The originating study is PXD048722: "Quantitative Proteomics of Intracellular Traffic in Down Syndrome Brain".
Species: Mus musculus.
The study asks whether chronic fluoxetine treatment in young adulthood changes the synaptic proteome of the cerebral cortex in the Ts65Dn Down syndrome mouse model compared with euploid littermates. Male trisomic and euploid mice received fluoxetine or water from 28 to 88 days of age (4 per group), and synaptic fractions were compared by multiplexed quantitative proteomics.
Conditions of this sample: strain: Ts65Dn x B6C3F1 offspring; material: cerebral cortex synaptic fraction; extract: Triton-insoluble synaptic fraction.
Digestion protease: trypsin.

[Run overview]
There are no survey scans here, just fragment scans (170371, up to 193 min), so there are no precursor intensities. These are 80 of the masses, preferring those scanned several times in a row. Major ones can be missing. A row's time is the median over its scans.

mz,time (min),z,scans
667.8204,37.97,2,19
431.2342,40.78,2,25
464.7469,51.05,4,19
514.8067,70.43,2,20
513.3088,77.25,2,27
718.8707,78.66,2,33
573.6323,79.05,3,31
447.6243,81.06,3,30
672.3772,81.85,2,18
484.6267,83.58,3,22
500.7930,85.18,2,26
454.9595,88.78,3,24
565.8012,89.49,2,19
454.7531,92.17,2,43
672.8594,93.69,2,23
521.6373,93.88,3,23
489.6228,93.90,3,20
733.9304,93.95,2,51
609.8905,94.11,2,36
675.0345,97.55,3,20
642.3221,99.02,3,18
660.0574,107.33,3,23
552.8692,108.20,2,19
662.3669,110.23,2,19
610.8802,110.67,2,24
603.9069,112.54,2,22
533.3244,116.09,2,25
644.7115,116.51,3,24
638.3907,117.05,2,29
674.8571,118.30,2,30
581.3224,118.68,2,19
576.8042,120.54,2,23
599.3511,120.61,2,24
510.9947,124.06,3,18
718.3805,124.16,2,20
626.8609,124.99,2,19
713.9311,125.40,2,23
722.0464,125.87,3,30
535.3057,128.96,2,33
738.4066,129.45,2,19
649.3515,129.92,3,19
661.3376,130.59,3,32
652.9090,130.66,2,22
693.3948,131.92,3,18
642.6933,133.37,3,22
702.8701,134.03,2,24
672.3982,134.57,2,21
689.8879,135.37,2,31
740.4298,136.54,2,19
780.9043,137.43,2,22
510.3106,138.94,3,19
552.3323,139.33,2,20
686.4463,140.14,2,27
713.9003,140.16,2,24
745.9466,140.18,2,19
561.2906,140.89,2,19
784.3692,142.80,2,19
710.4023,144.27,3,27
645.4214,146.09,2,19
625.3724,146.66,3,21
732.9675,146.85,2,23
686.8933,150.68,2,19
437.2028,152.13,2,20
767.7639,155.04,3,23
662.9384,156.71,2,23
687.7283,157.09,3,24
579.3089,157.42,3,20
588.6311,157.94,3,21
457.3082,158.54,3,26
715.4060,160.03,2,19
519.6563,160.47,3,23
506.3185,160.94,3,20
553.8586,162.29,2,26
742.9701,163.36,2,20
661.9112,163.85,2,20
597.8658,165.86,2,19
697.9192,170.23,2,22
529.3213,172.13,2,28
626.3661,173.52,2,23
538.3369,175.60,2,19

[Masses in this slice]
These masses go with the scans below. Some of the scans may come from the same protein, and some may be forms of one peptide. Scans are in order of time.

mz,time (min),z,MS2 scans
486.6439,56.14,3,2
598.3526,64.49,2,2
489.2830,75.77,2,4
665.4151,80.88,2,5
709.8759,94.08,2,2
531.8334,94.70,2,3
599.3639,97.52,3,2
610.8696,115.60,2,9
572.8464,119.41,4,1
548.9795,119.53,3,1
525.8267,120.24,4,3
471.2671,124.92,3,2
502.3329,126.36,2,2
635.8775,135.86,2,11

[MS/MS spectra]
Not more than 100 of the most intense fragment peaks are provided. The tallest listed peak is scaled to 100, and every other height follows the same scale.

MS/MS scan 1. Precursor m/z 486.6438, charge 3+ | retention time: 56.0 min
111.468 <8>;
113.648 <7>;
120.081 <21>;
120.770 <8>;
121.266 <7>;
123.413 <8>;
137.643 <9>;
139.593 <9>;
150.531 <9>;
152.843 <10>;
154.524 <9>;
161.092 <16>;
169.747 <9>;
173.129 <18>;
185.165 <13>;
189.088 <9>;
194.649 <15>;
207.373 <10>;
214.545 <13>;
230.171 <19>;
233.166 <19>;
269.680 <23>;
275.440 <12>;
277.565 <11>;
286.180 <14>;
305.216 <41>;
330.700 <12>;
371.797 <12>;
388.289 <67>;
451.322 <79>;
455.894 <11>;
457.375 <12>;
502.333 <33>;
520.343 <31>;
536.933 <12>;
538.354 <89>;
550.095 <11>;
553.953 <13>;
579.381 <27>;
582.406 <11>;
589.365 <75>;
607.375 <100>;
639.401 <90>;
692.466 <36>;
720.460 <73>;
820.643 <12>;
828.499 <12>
Interpreted peaks:
m/z 451.32: y1
m/z 538.35: y2
m/z 269.68: y2 2+
m/z 639.40: y3
m/z 520.34: b2
m/z 607.38: b3
m/z 720.46: b4
m/z 502.33: b2-H2O
m/z 589.37: b3-H2O
m/z 579.38: a3
m/z 692.47: a4
m/z 161.09: int TS-CO
m/z 189.09: int TS
m/z 305.22: whole tag
Candidate peptides:
1) K[TMTpro]SSLVTSK[TMTpro] (confidence 0.90)
Protein: Alpha-endosulfine (Ensa, P60840)

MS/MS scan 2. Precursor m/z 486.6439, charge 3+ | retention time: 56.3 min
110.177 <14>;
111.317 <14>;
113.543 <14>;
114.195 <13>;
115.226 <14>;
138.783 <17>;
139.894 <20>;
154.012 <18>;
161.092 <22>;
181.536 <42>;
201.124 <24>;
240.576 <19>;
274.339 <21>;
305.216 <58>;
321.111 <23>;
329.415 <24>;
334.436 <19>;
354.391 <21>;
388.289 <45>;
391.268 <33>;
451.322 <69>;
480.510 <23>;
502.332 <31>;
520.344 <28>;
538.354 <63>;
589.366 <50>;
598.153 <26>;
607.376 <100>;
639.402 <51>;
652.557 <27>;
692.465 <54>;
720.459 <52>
The same precursor as scan 1 and at about the same time. Recurring here: that scan's b2, b3, b4, y1, y2 and y3.
Interpreted peaks:
m/z 451.32: y1
m/z 538.35: y2
m/z 639.40: y3
m/z 520.34: b2
m/z 607.38: b3
m/z 720.46: b4
m/z 502.33: b2-H2O
m/z 589.37: b3-H2O
m/z 692.47: a4
m/z 201.12: int SL
m/z 305.22: whole tag
Candidate peptides:
1) K[TMTpro]SSLVTSK[TMTpro] (confidence 0.95)
Protein: Alpha-endosulfine (Ensa, P60840)

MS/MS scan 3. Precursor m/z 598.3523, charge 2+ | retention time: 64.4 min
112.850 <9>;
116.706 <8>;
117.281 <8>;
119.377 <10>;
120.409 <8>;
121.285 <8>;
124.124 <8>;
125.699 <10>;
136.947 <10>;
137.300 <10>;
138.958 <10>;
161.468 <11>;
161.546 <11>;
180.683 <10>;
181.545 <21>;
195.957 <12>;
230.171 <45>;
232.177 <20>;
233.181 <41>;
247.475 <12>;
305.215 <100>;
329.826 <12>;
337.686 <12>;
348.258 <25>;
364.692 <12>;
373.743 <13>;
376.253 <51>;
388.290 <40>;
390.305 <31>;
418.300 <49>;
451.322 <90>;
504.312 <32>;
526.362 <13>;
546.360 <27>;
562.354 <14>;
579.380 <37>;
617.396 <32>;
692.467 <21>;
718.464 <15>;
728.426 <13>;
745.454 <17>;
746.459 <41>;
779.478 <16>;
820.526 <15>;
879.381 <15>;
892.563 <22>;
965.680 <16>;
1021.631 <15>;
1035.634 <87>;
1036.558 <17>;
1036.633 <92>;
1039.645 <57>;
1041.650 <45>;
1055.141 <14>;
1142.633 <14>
Interpreted peaks: nothing assigned
Candidate peptides: none found

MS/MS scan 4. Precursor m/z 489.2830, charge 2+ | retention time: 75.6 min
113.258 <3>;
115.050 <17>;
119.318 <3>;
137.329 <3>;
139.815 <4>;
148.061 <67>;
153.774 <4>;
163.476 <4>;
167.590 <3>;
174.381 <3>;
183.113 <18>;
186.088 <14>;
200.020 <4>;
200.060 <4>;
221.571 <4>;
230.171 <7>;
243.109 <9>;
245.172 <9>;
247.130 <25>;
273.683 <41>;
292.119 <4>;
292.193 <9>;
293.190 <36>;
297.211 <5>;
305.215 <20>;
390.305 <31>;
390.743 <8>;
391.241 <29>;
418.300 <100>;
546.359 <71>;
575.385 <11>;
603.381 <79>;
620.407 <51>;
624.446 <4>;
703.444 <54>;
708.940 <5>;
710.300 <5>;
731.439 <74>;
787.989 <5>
Interpreted peaks:
m/z 148.06: y1
m/z 247.13: y2
m/z 418.30: b1
m/z 546.36: b3
m/z 603.38: b4
m/z 731.44: b5
m/z 390.31: a1
m/z 575.39: a4
m/z 703.44: a5
m/z 115.05: int GG
m/z 186.09: int GQ
m/z 243.11: int GGQ
m/z 305.22: whole tag
Candidate peptides:
1) [TMTpro]-LAGGQVE (confidence 0.95)
Protein: Alpha-endosulfine (Ensa, P60840)

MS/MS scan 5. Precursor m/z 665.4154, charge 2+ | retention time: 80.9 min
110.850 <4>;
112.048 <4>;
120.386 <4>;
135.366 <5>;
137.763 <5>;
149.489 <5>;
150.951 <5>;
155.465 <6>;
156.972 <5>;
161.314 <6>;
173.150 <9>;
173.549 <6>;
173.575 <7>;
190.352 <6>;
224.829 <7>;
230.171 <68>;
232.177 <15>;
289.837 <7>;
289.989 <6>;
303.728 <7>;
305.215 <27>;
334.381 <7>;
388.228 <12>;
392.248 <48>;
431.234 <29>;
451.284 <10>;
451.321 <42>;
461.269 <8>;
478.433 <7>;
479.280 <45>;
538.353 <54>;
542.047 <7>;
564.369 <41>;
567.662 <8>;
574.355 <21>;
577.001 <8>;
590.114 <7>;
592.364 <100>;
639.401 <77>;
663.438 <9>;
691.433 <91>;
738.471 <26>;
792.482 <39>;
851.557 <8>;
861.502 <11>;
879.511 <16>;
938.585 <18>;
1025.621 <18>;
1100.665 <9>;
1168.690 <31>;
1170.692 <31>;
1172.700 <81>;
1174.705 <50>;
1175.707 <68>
Relative to scan 1, the neutral mass is about 128.09 Da lighter. Shared peaks include scan 1's y1, y2 and y3. Moved by the same mass: scan 1's b2 to 392.25 (b1 here), b3 to 479.28 (b2 here), b4 to 592.36 (b3 here).
Interpreted peaks:
m/z 451.32: y1
m/z 538.35: y2
m/z 639.40: y3
m/z 738.47: y4
m/z 851.56: y5
m/z 938.59: y6
m/z 392.25: b1
m/z 479.28: b2
m/z 592.36: b3
m/z 691.43: b4
m/z 792.48: b5
m/z 879.51: b6
m/z 461.27: b2-H2O
m/z 574.36: b3-H2O
m/z 861.50: b6-H2O
m/z 451.28: a2
m/z 564.37: a3
m/z 663.44: a4
m/z 305.22: whole tag
Candidate peptides:
1) [TMTpro]-SSLVTSK[TMTpro] (confidence 0.99)
Protein: Alpha-endosulfine (Ensa, P60840)

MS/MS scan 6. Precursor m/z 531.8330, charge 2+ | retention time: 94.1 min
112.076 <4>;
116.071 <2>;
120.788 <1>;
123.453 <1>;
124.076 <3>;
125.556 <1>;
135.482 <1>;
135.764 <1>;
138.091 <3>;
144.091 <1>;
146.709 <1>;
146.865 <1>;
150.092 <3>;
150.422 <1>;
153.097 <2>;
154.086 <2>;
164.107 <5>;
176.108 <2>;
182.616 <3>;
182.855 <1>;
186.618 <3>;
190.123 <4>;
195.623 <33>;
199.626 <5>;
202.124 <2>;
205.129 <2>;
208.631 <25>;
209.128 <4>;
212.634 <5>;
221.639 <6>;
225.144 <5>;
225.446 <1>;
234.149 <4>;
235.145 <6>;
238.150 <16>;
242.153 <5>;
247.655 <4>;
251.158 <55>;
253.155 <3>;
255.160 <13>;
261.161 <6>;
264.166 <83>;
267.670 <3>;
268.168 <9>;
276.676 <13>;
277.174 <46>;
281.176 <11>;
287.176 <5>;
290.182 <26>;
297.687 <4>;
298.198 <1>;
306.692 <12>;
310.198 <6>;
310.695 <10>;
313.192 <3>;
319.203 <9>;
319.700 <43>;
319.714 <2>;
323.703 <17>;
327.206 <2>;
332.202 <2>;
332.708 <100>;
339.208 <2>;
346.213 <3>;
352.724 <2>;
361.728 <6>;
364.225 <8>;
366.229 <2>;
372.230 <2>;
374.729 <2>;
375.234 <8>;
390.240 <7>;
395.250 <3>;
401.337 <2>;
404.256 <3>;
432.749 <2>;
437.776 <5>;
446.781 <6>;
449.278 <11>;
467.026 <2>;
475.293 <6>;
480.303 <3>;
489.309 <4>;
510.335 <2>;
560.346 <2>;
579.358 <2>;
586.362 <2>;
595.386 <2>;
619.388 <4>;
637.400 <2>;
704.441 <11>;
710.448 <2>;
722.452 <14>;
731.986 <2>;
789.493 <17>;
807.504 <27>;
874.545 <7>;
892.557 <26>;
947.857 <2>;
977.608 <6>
Interpreted peaks: nothing assigned
Candidate peptides: unknown

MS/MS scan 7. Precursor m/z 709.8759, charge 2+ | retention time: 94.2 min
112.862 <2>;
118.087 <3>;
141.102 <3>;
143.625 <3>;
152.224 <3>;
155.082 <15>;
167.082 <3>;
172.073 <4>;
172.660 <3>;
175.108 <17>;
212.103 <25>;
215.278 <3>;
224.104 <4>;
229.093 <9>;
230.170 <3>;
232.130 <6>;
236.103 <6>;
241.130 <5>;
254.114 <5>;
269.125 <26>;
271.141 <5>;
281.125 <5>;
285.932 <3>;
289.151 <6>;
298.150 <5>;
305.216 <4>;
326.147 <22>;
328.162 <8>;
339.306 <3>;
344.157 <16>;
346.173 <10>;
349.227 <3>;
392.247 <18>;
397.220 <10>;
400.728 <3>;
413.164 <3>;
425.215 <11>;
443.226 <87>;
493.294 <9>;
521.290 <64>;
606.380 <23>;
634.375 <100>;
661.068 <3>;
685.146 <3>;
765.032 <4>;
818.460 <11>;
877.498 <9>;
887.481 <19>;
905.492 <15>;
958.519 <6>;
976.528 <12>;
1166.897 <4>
Interpreted peaks:
m/z 118.09: y1
m/z 175.11: y2
m/z 232.13: y3
m/z 289.15: y4
m/z 346.17: y5
m/z 443.23: y6
m/z 392.25: b1
m/z 521.29: b2
m/z 634.38: b3
m/z 818.46: b5
m/z 905.49: b6
m/z 976.53: b7
m/z 271.14: y4-H2O
m/z 887.48: b6-H2O
m/z 958.52: b7-H2O
m/z 493.29: a2
m/z 606.38: a3
m/z 877.50: a6
m/z 155.08: int PG
m/z 172.07: int GGG
m/z 212.10: int PGG
m/z 229.09: int GGGG
m/z 269.13: int PGGG
m/z 326.15: int PGGGG
m/z 305.22: whole tag
Candidate peptides:
1) [TMTpro]-SELPSSAPGGGGV (confidence 0.99)
Protein: FXYD domain-containing ion transport regulator 7 (Fxyd7, P59648)

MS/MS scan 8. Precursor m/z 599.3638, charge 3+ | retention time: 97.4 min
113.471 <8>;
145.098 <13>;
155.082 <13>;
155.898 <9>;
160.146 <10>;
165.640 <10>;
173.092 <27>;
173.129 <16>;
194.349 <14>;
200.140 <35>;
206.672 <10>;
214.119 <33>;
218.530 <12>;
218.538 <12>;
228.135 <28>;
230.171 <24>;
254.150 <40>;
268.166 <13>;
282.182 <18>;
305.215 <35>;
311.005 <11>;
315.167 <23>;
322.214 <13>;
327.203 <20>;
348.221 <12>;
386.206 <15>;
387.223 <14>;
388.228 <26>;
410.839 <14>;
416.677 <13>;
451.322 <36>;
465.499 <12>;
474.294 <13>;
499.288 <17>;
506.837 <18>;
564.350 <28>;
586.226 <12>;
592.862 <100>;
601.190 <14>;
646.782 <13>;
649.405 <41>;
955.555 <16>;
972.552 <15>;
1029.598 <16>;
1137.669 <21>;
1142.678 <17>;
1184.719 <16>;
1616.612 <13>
Interpreted peaks:
m/z 451.32: y1
m/z 506.84: y3 2+
m/z 564.35: y4 2+
m/z 1184.72: y5
m/z 592.86: y5 2+
m/z 649.41: y6 2+
m/z 173.09: b2
m/z 386.21: b4
m/z 499.29: b5
m/z 155.08: b2-H2O
m/z 254.15: b3-H2O
m/z 145.10: a2
m/z 315.17: int TVN
m/z 327.20: int VNL
m/z 305.22: whole tag
Candidate peptides:
1) ATVNLLGDEK[TMTpro]K[TMTpro] (confidence 0.99)
Protein: Receptor expression-enhancing protein (Reep5, G3X8R0)

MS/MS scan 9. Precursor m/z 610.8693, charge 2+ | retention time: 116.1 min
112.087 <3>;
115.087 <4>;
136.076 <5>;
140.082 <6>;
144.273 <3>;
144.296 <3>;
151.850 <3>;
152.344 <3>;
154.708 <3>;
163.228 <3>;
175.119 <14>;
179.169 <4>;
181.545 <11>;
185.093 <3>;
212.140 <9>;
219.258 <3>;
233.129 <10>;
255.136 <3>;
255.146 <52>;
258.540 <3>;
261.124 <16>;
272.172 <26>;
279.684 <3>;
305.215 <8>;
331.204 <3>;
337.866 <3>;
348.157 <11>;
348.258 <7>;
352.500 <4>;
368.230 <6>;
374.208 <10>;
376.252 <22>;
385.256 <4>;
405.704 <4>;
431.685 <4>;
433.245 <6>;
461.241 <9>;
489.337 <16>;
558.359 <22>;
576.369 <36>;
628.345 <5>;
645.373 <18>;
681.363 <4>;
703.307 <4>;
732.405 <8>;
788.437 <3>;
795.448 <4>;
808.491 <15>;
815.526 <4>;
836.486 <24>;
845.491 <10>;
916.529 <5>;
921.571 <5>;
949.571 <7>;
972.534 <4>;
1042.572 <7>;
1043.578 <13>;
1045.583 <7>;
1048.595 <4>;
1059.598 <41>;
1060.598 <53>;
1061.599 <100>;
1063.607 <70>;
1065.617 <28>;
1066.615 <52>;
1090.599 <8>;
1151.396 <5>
Interpreted peaks:
m/z 175.12: y1
m/z 272.17: y2
m/z 385.26: y3
m/z 645.37: y5
m/z 732.41: y6
m/z 845.49: y7
m/z 376.25: b1
m/z 489.34: b2
m/z 576.37: b3
m/z 836.49: b5
m/z 949.57: b6
m/z 255.15: y2-NH3
m/z 368.23: y3-NH3
m/z 628.35: y5-NH3
m/z 558.36: b3-H2O
m/z 348.26: a1
m/z 808.49: a5
m/z 921.57: a6
m/z 348.16: int SPY
m/z 374.21: int PYL
m/z 461.24: int ISPY
m/z 112.09: immonium R-NH3
m/z 136.08: immonium Y
m/z 305.22: whole tag
Candidate peptides:
1) [TMTpro]-AISPYLPR (confidence 0.99)
Protein: Vacuolar protein sorting-associated protein 41 homolog (Vps41, Q5KU39)

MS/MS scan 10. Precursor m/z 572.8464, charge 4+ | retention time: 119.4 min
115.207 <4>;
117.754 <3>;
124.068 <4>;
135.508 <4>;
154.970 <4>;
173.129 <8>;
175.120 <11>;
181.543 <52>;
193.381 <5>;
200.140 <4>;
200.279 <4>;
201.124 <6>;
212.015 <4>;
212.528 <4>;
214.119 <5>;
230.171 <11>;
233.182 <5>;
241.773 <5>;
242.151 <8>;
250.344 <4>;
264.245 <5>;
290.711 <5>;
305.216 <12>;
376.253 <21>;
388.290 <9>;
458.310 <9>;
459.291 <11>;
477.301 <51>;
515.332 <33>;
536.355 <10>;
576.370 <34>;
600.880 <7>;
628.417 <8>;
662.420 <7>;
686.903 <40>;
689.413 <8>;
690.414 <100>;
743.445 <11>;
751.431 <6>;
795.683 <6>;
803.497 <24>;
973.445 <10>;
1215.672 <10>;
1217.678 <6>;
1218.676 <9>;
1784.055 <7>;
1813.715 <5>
Interpreted peaks:
m/z 536.36: y4 2+
m/z 600.88: y5 2+
m/z 686.90: y7 2+
m/z 743.45: y8 2+
m/z 376.25: b1
m/z 477.30: b2
m/z 576.37: b3
m/z 690.41: b4
m/z 803.50: b5
m/z 1217.68: b9
m/z 459.29: b2-H2O
m/z 662.42: a4
m/z 173.13: int TV-CO
m/z 201.12: int TV
m/z 214.12: int VN
m/z 305.22: whole tag
m/z 1218.68: b9 M+1
Candidate peptides:
1) [TMTpro]-ATVNLLGDEK[TMTpro]K[TMTpro]ST (confidence 0.99)
Protein: Receptor expression-enhancing protein (Reep5, G3X8R0)

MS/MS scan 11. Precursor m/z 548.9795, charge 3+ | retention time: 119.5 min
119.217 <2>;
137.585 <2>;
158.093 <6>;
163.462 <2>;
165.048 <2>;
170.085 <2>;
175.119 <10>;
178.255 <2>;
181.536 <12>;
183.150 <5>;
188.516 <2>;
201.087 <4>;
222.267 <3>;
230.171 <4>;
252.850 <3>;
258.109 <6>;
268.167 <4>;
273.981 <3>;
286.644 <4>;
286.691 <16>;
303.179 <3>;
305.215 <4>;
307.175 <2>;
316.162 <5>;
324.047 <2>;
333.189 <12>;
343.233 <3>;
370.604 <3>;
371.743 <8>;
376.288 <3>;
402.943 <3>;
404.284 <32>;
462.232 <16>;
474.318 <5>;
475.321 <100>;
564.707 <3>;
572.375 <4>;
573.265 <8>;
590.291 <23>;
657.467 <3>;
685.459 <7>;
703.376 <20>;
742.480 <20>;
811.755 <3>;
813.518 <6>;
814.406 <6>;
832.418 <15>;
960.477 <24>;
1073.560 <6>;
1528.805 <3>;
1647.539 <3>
Interpreted peaks:
m/z 175.12: y1
m/z 333.19: y3
m/z 462.23: y4
m/z 590.29: y5
m/z 703.38: y6
m/z 832.42: y7
m/z 960.48: y9
m/z 1073.56: y10
m/z 404.28: b1
m/z 475.32: b2
m/z 572.38: b3
m/z 685.46: b4
m/z 742.48: b5
m/z 813.52: b6
m/z 158.09: y1-NH3
m/z 316.16: y3-NH3
m/z 573.27: y5-NH3
m/z 286.64: y5-H2O 2+
m/z 814.41: y7-H2O
m/z 376.29: a1
m/z 657.47: a4
m/z 201.09: int AE
m/z 258.11: int QE
m/z 268.17: int PLG
m/z 305.22: whole tag
Candidate peptides:
1) [TMTpro]-VAPLGAELQESAR (confidence 0.99)
Protein: Apolipoprotein A-I (Apoa1, Q00623)

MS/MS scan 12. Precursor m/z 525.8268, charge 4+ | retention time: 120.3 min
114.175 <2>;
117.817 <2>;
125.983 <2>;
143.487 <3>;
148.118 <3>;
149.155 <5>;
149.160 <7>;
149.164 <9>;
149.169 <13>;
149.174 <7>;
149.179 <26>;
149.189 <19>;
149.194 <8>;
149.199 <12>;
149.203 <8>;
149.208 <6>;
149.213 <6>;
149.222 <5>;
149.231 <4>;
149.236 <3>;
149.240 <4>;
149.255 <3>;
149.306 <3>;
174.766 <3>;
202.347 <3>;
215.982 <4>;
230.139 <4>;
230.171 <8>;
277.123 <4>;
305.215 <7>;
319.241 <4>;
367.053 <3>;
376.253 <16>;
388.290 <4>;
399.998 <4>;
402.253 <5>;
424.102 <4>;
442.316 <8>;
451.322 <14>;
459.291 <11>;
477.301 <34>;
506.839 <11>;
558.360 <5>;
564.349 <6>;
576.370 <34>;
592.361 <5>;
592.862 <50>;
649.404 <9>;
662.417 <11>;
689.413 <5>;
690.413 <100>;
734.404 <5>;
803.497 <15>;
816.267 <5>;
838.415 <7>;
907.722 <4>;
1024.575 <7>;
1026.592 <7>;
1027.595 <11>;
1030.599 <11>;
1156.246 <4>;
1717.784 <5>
Against scan 8, the neutral mass is about 304.21 Da heavier. Recurring here: that scan's y1, y3 2+, y4 2+, y5 2+ and y6 2+. Moved by the same mass: scan 8's b2 to 477.30, b4 to 690.41, b5 to 803.50.
Interpreted peaks:
m/z 451.32: y1
m/z 442.32: y2 2+
m/z 506.84: y3 2+
m/z 564.35: y4 2+
m/z 592.86: y5 2+
m/z 649.40: y6 2+
m/z 376.25: b1
m/z 477.30: b2
m/z 576.37: b3
m/z 690.41: b4
m/z 803.50: b5
m/z 459.29: b2-H2O
m/z 558.36: b3-H2O
m/z 662.42: a4
m/z 734.40: int GDEK[TMTpro]
m/z 305.22: whole tag
Candidate peptides:
1) [TMTpro]-ATVNLLGDEK[TMTpro]K[TMTpro] (confidence 0.99)
Protein: Receptor expression-enhancing protein (Reep5, G3X8R0)

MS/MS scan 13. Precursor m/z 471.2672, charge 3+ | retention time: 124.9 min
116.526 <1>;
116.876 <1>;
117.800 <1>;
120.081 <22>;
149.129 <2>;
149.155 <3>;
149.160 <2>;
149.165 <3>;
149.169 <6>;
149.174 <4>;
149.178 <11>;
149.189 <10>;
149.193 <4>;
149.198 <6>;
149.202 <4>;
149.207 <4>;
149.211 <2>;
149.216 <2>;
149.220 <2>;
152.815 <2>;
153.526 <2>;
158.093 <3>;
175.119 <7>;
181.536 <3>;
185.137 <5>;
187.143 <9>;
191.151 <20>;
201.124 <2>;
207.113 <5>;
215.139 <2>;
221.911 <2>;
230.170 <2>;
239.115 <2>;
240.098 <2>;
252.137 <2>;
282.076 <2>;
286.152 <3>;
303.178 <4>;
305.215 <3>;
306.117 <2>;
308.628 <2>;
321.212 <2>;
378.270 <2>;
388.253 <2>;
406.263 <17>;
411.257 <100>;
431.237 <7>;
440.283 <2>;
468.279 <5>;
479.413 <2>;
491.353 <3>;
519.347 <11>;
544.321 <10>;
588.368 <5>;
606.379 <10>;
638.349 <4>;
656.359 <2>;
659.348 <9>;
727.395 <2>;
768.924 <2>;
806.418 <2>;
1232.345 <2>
Interpreted peaks:
m/z 175.12: y1
m/z 303.18: y2
m/z 431.24: y3
m/z 544.32: y4
m/z 659.35: y5
m/z 806.42: y6
m/z 406.26: b1
m/z 519.35: b2
m/z 606.38: b3
m/z 158.09: y1-NH3
m/z 286.15: y2-NH3
m/z 588.37: b3-H2O
m/z 378.27: a1
m/z 491.35: a2
m/z 120.08: immonium F
m/z 305.22: whole tag
Candidate peptides:
1) [TMTpro]-TLSFDLQQR (confidence 0.99)
Protein: N-terminal EF-hand calcium-binding protein 2 (Necab2, Q91ZP9)

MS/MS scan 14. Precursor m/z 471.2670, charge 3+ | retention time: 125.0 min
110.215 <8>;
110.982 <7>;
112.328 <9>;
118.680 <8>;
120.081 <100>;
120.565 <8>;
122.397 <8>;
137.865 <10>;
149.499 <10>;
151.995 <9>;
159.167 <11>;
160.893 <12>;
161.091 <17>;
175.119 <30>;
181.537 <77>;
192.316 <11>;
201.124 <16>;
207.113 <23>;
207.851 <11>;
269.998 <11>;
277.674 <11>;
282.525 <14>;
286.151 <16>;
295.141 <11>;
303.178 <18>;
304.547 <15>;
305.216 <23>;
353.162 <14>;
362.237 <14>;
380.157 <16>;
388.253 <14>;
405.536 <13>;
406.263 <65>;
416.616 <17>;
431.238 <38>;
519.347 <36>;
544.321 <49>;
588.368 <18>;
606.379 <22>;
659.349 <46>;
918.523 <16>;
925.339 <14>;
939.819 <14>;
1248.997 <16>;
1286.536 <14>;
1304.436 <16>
Same precursor as scan 13 and at about the same time. Shared peaks include that scan's b1, b2, b3, y1, y2, y3, y4 and y5.
Interpreted peaks:
m/z 175.12: y1
m/z 303.18: y2
m/z 431.24: y3
m/z 544.32: y4
m/z 659.35: y5
m/z 406.26: b1
m/z 519.35: b2
m/z 606.38: b3
m/z 286.15: y2-NH3
m/z 588.37: b3-H2O
m/z 201.12: int LS
m/z 120.08: immonium F
m/z 305.22: whole tag
Candidate peptides:
1) [TMTpro]-TLSFDLQQR (confidence 0.99)
Protein: N-terminal EF-hand calcium-binding protein 2 (Necab2, Q91ZP9)

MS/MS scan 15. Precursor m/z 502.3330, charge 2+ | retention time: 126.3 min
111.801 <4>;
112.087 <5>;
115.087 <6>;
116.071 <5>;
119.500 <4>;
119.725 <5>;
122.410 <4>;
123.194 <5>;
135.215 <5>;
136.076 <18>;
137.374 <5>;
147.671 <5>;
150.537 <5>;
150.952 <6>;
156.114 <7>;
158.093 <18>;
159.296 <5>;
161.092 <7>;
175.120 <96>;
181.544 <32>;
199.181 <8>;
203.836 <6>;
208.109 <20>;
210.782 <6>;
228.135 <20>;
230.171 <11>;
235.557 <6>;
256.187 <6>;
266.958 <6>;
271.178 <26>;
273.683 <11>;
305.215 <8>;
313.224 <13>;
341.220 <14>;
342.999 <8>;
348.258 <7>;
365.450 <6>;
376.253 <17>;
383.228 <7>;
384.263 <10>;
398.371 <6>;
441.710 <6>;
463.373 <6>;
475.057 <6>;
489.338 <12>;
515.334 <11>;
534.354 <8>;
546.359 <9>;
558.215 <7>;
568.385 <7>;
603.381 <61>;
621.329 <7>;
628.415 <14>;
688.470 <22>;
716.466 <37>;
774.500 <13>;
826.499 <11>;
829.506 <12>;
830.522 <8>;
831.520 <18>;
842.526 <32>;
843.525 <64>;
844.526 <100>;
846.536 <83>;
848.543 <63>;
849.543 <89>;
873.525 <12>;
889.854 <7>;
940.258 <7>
Interpreted peaks:
m/z 175.12: y1
m/z 515.33: y5
m/z 628.42: y6
m/z 376.25: b1
m/z 489.34: b2
m/z 546.36: b3
m/z 603.38: b4
m/z 716.47: b5
m/z 158.09: y1-NH3
m/z 271.18: y2-NH3
m/z 384.26: y3-NH3
m/z 348.26: a1
m/z 688.47: a5
m/z 228.14: int LGG
m/z 341.22: int LGGL
m/z 112.09: immonium R-NH3
m/z 305.22: whole tag
Candidate peptides:
1) [TMTpro]-ALGGLLR (confidence 0.98)
Protein: N-terminal EF-hand calcium-binding protein 2 (Necab2, Q91ZP9)

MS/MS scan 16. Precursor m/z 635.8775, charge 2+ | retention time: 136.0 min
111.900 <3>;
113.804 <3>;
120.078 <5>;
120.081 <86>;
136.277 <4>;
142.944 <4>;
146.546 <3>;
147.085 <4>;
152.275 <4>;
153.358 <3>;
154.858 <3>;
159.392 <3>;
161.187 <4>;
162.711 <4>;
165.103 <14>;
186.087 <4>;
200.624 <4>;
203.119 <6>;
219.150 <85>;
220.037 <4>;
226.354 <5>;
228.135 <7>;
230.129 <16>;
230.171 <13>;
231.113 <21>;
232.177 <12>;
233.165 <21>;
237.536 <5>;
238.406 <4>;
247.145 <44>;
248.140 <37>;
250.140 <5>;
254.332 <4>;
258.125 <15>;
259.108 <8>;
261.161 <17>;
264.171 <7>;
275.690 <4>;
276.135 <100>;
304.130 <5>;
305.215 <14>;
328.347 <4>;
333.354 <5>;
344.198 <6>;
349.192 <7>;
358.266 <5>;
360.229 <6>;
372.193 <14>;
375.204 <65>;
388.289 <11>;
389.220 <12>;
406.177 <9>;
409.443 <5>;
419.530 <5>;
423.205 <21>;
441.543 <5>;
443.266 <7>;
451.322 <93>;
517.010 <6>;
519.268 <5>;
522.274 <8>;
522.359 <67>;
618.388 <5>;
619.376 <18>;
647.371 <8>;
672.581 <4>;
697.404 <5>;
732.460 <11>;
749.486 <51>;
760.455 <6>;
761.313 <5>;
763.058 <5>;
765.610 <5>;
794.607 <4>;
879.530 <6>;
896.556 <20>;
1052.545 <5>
Interpreted peaks:
m/z 451.32: y1
m/z 522.36: y2
m/z 749.49: y4
m/z 896.56: y5
m/z 247.15: b2
m/z 375.20: b3
m/z 522.27: b4
m/z 618.39: y3-H2O
m/z 619.38: y3-NH3
m/z 732.46: y4-NH3
m/z 879.53: y5-NH3
m/z 219.15: a2
m/z 186.09: int NA
m/z 228.14: int LN
m/z 233.17: int FL-CO
m/z 248.14: int FQ-CO
m/z 261.16: int FL
m/z 276.14: int FQ
m/z 389.22: int QFL
m/z 423.21: int FQF
m/z 120.08: immonium F
m/z 305.22: whole tag
Candidate peptides:
1) VFQFLNAK[TMTpro] (confidence 0.95)
Protein: Large ribosomal subunit protein eL24 (Rpl24, Q8BP67)

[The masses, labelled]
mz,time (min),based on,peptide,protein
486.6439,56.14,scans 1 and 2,K[TMTpro]SSLVTSK[TMTpro],Ensa
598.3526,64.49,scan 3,unknown,-
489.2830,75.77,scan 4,[TMTpro]-LAGGQVE,Ensa
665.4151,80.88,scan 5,[TMTpro]-SSLVTSK[TMTpro],Ensa
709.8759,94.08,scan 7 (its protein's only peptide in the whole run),[TMTpro]-SELPSSAPGGGGV,Fxyd7 (rests on one peptide)
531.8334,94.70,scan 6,unknown,-
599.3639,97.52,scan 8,ATVNLLGDEK[TMTpro]K[TMTpro],Reep5
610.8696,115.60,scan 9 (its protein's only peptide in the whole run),[TMTpro]-AISPYLPR,Vps41 (rests on one peptide)
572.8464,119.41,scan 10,[TMTpro]-ATVNLLGDEK[TMTpro]K[TMTpro]ST,Reep5
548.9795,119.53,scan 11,[TMTpro]-VAPLGAELQESAR,Apoa1
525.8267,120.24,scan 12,[TMTpro]-ATVNLLGDEK[TMTpro]K[TMTpro],Reep5
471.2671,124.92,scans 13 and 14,[TMTpro]-TLSFDLQQR,Necab2
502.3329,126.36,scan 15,[TMTpro]-ALGGLLR,Necab2
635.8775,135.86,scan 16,VFQFLNAK[TMTpro],Rpl24

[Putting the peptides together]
- Scans 1, 2, 4 and 5: 3 peptides of Alpha-endosulfine (Ensa, P60840). These scans cover residues 107-121 of its 121 residues.
- Scans 8, 10 and 12: 2 peptides of Receptor expression-enhancing protein (Reep5, G3X8R0). These scans cover residues 177-189 of its 189 residues.
- Scans 13, 14 and 15: 2 peptides of N-terminal EF-hand calcium-binding protein 2 (Necab2, Q91ZP9). These scans cover residues 26-32 and 269-277 of its 389 residues.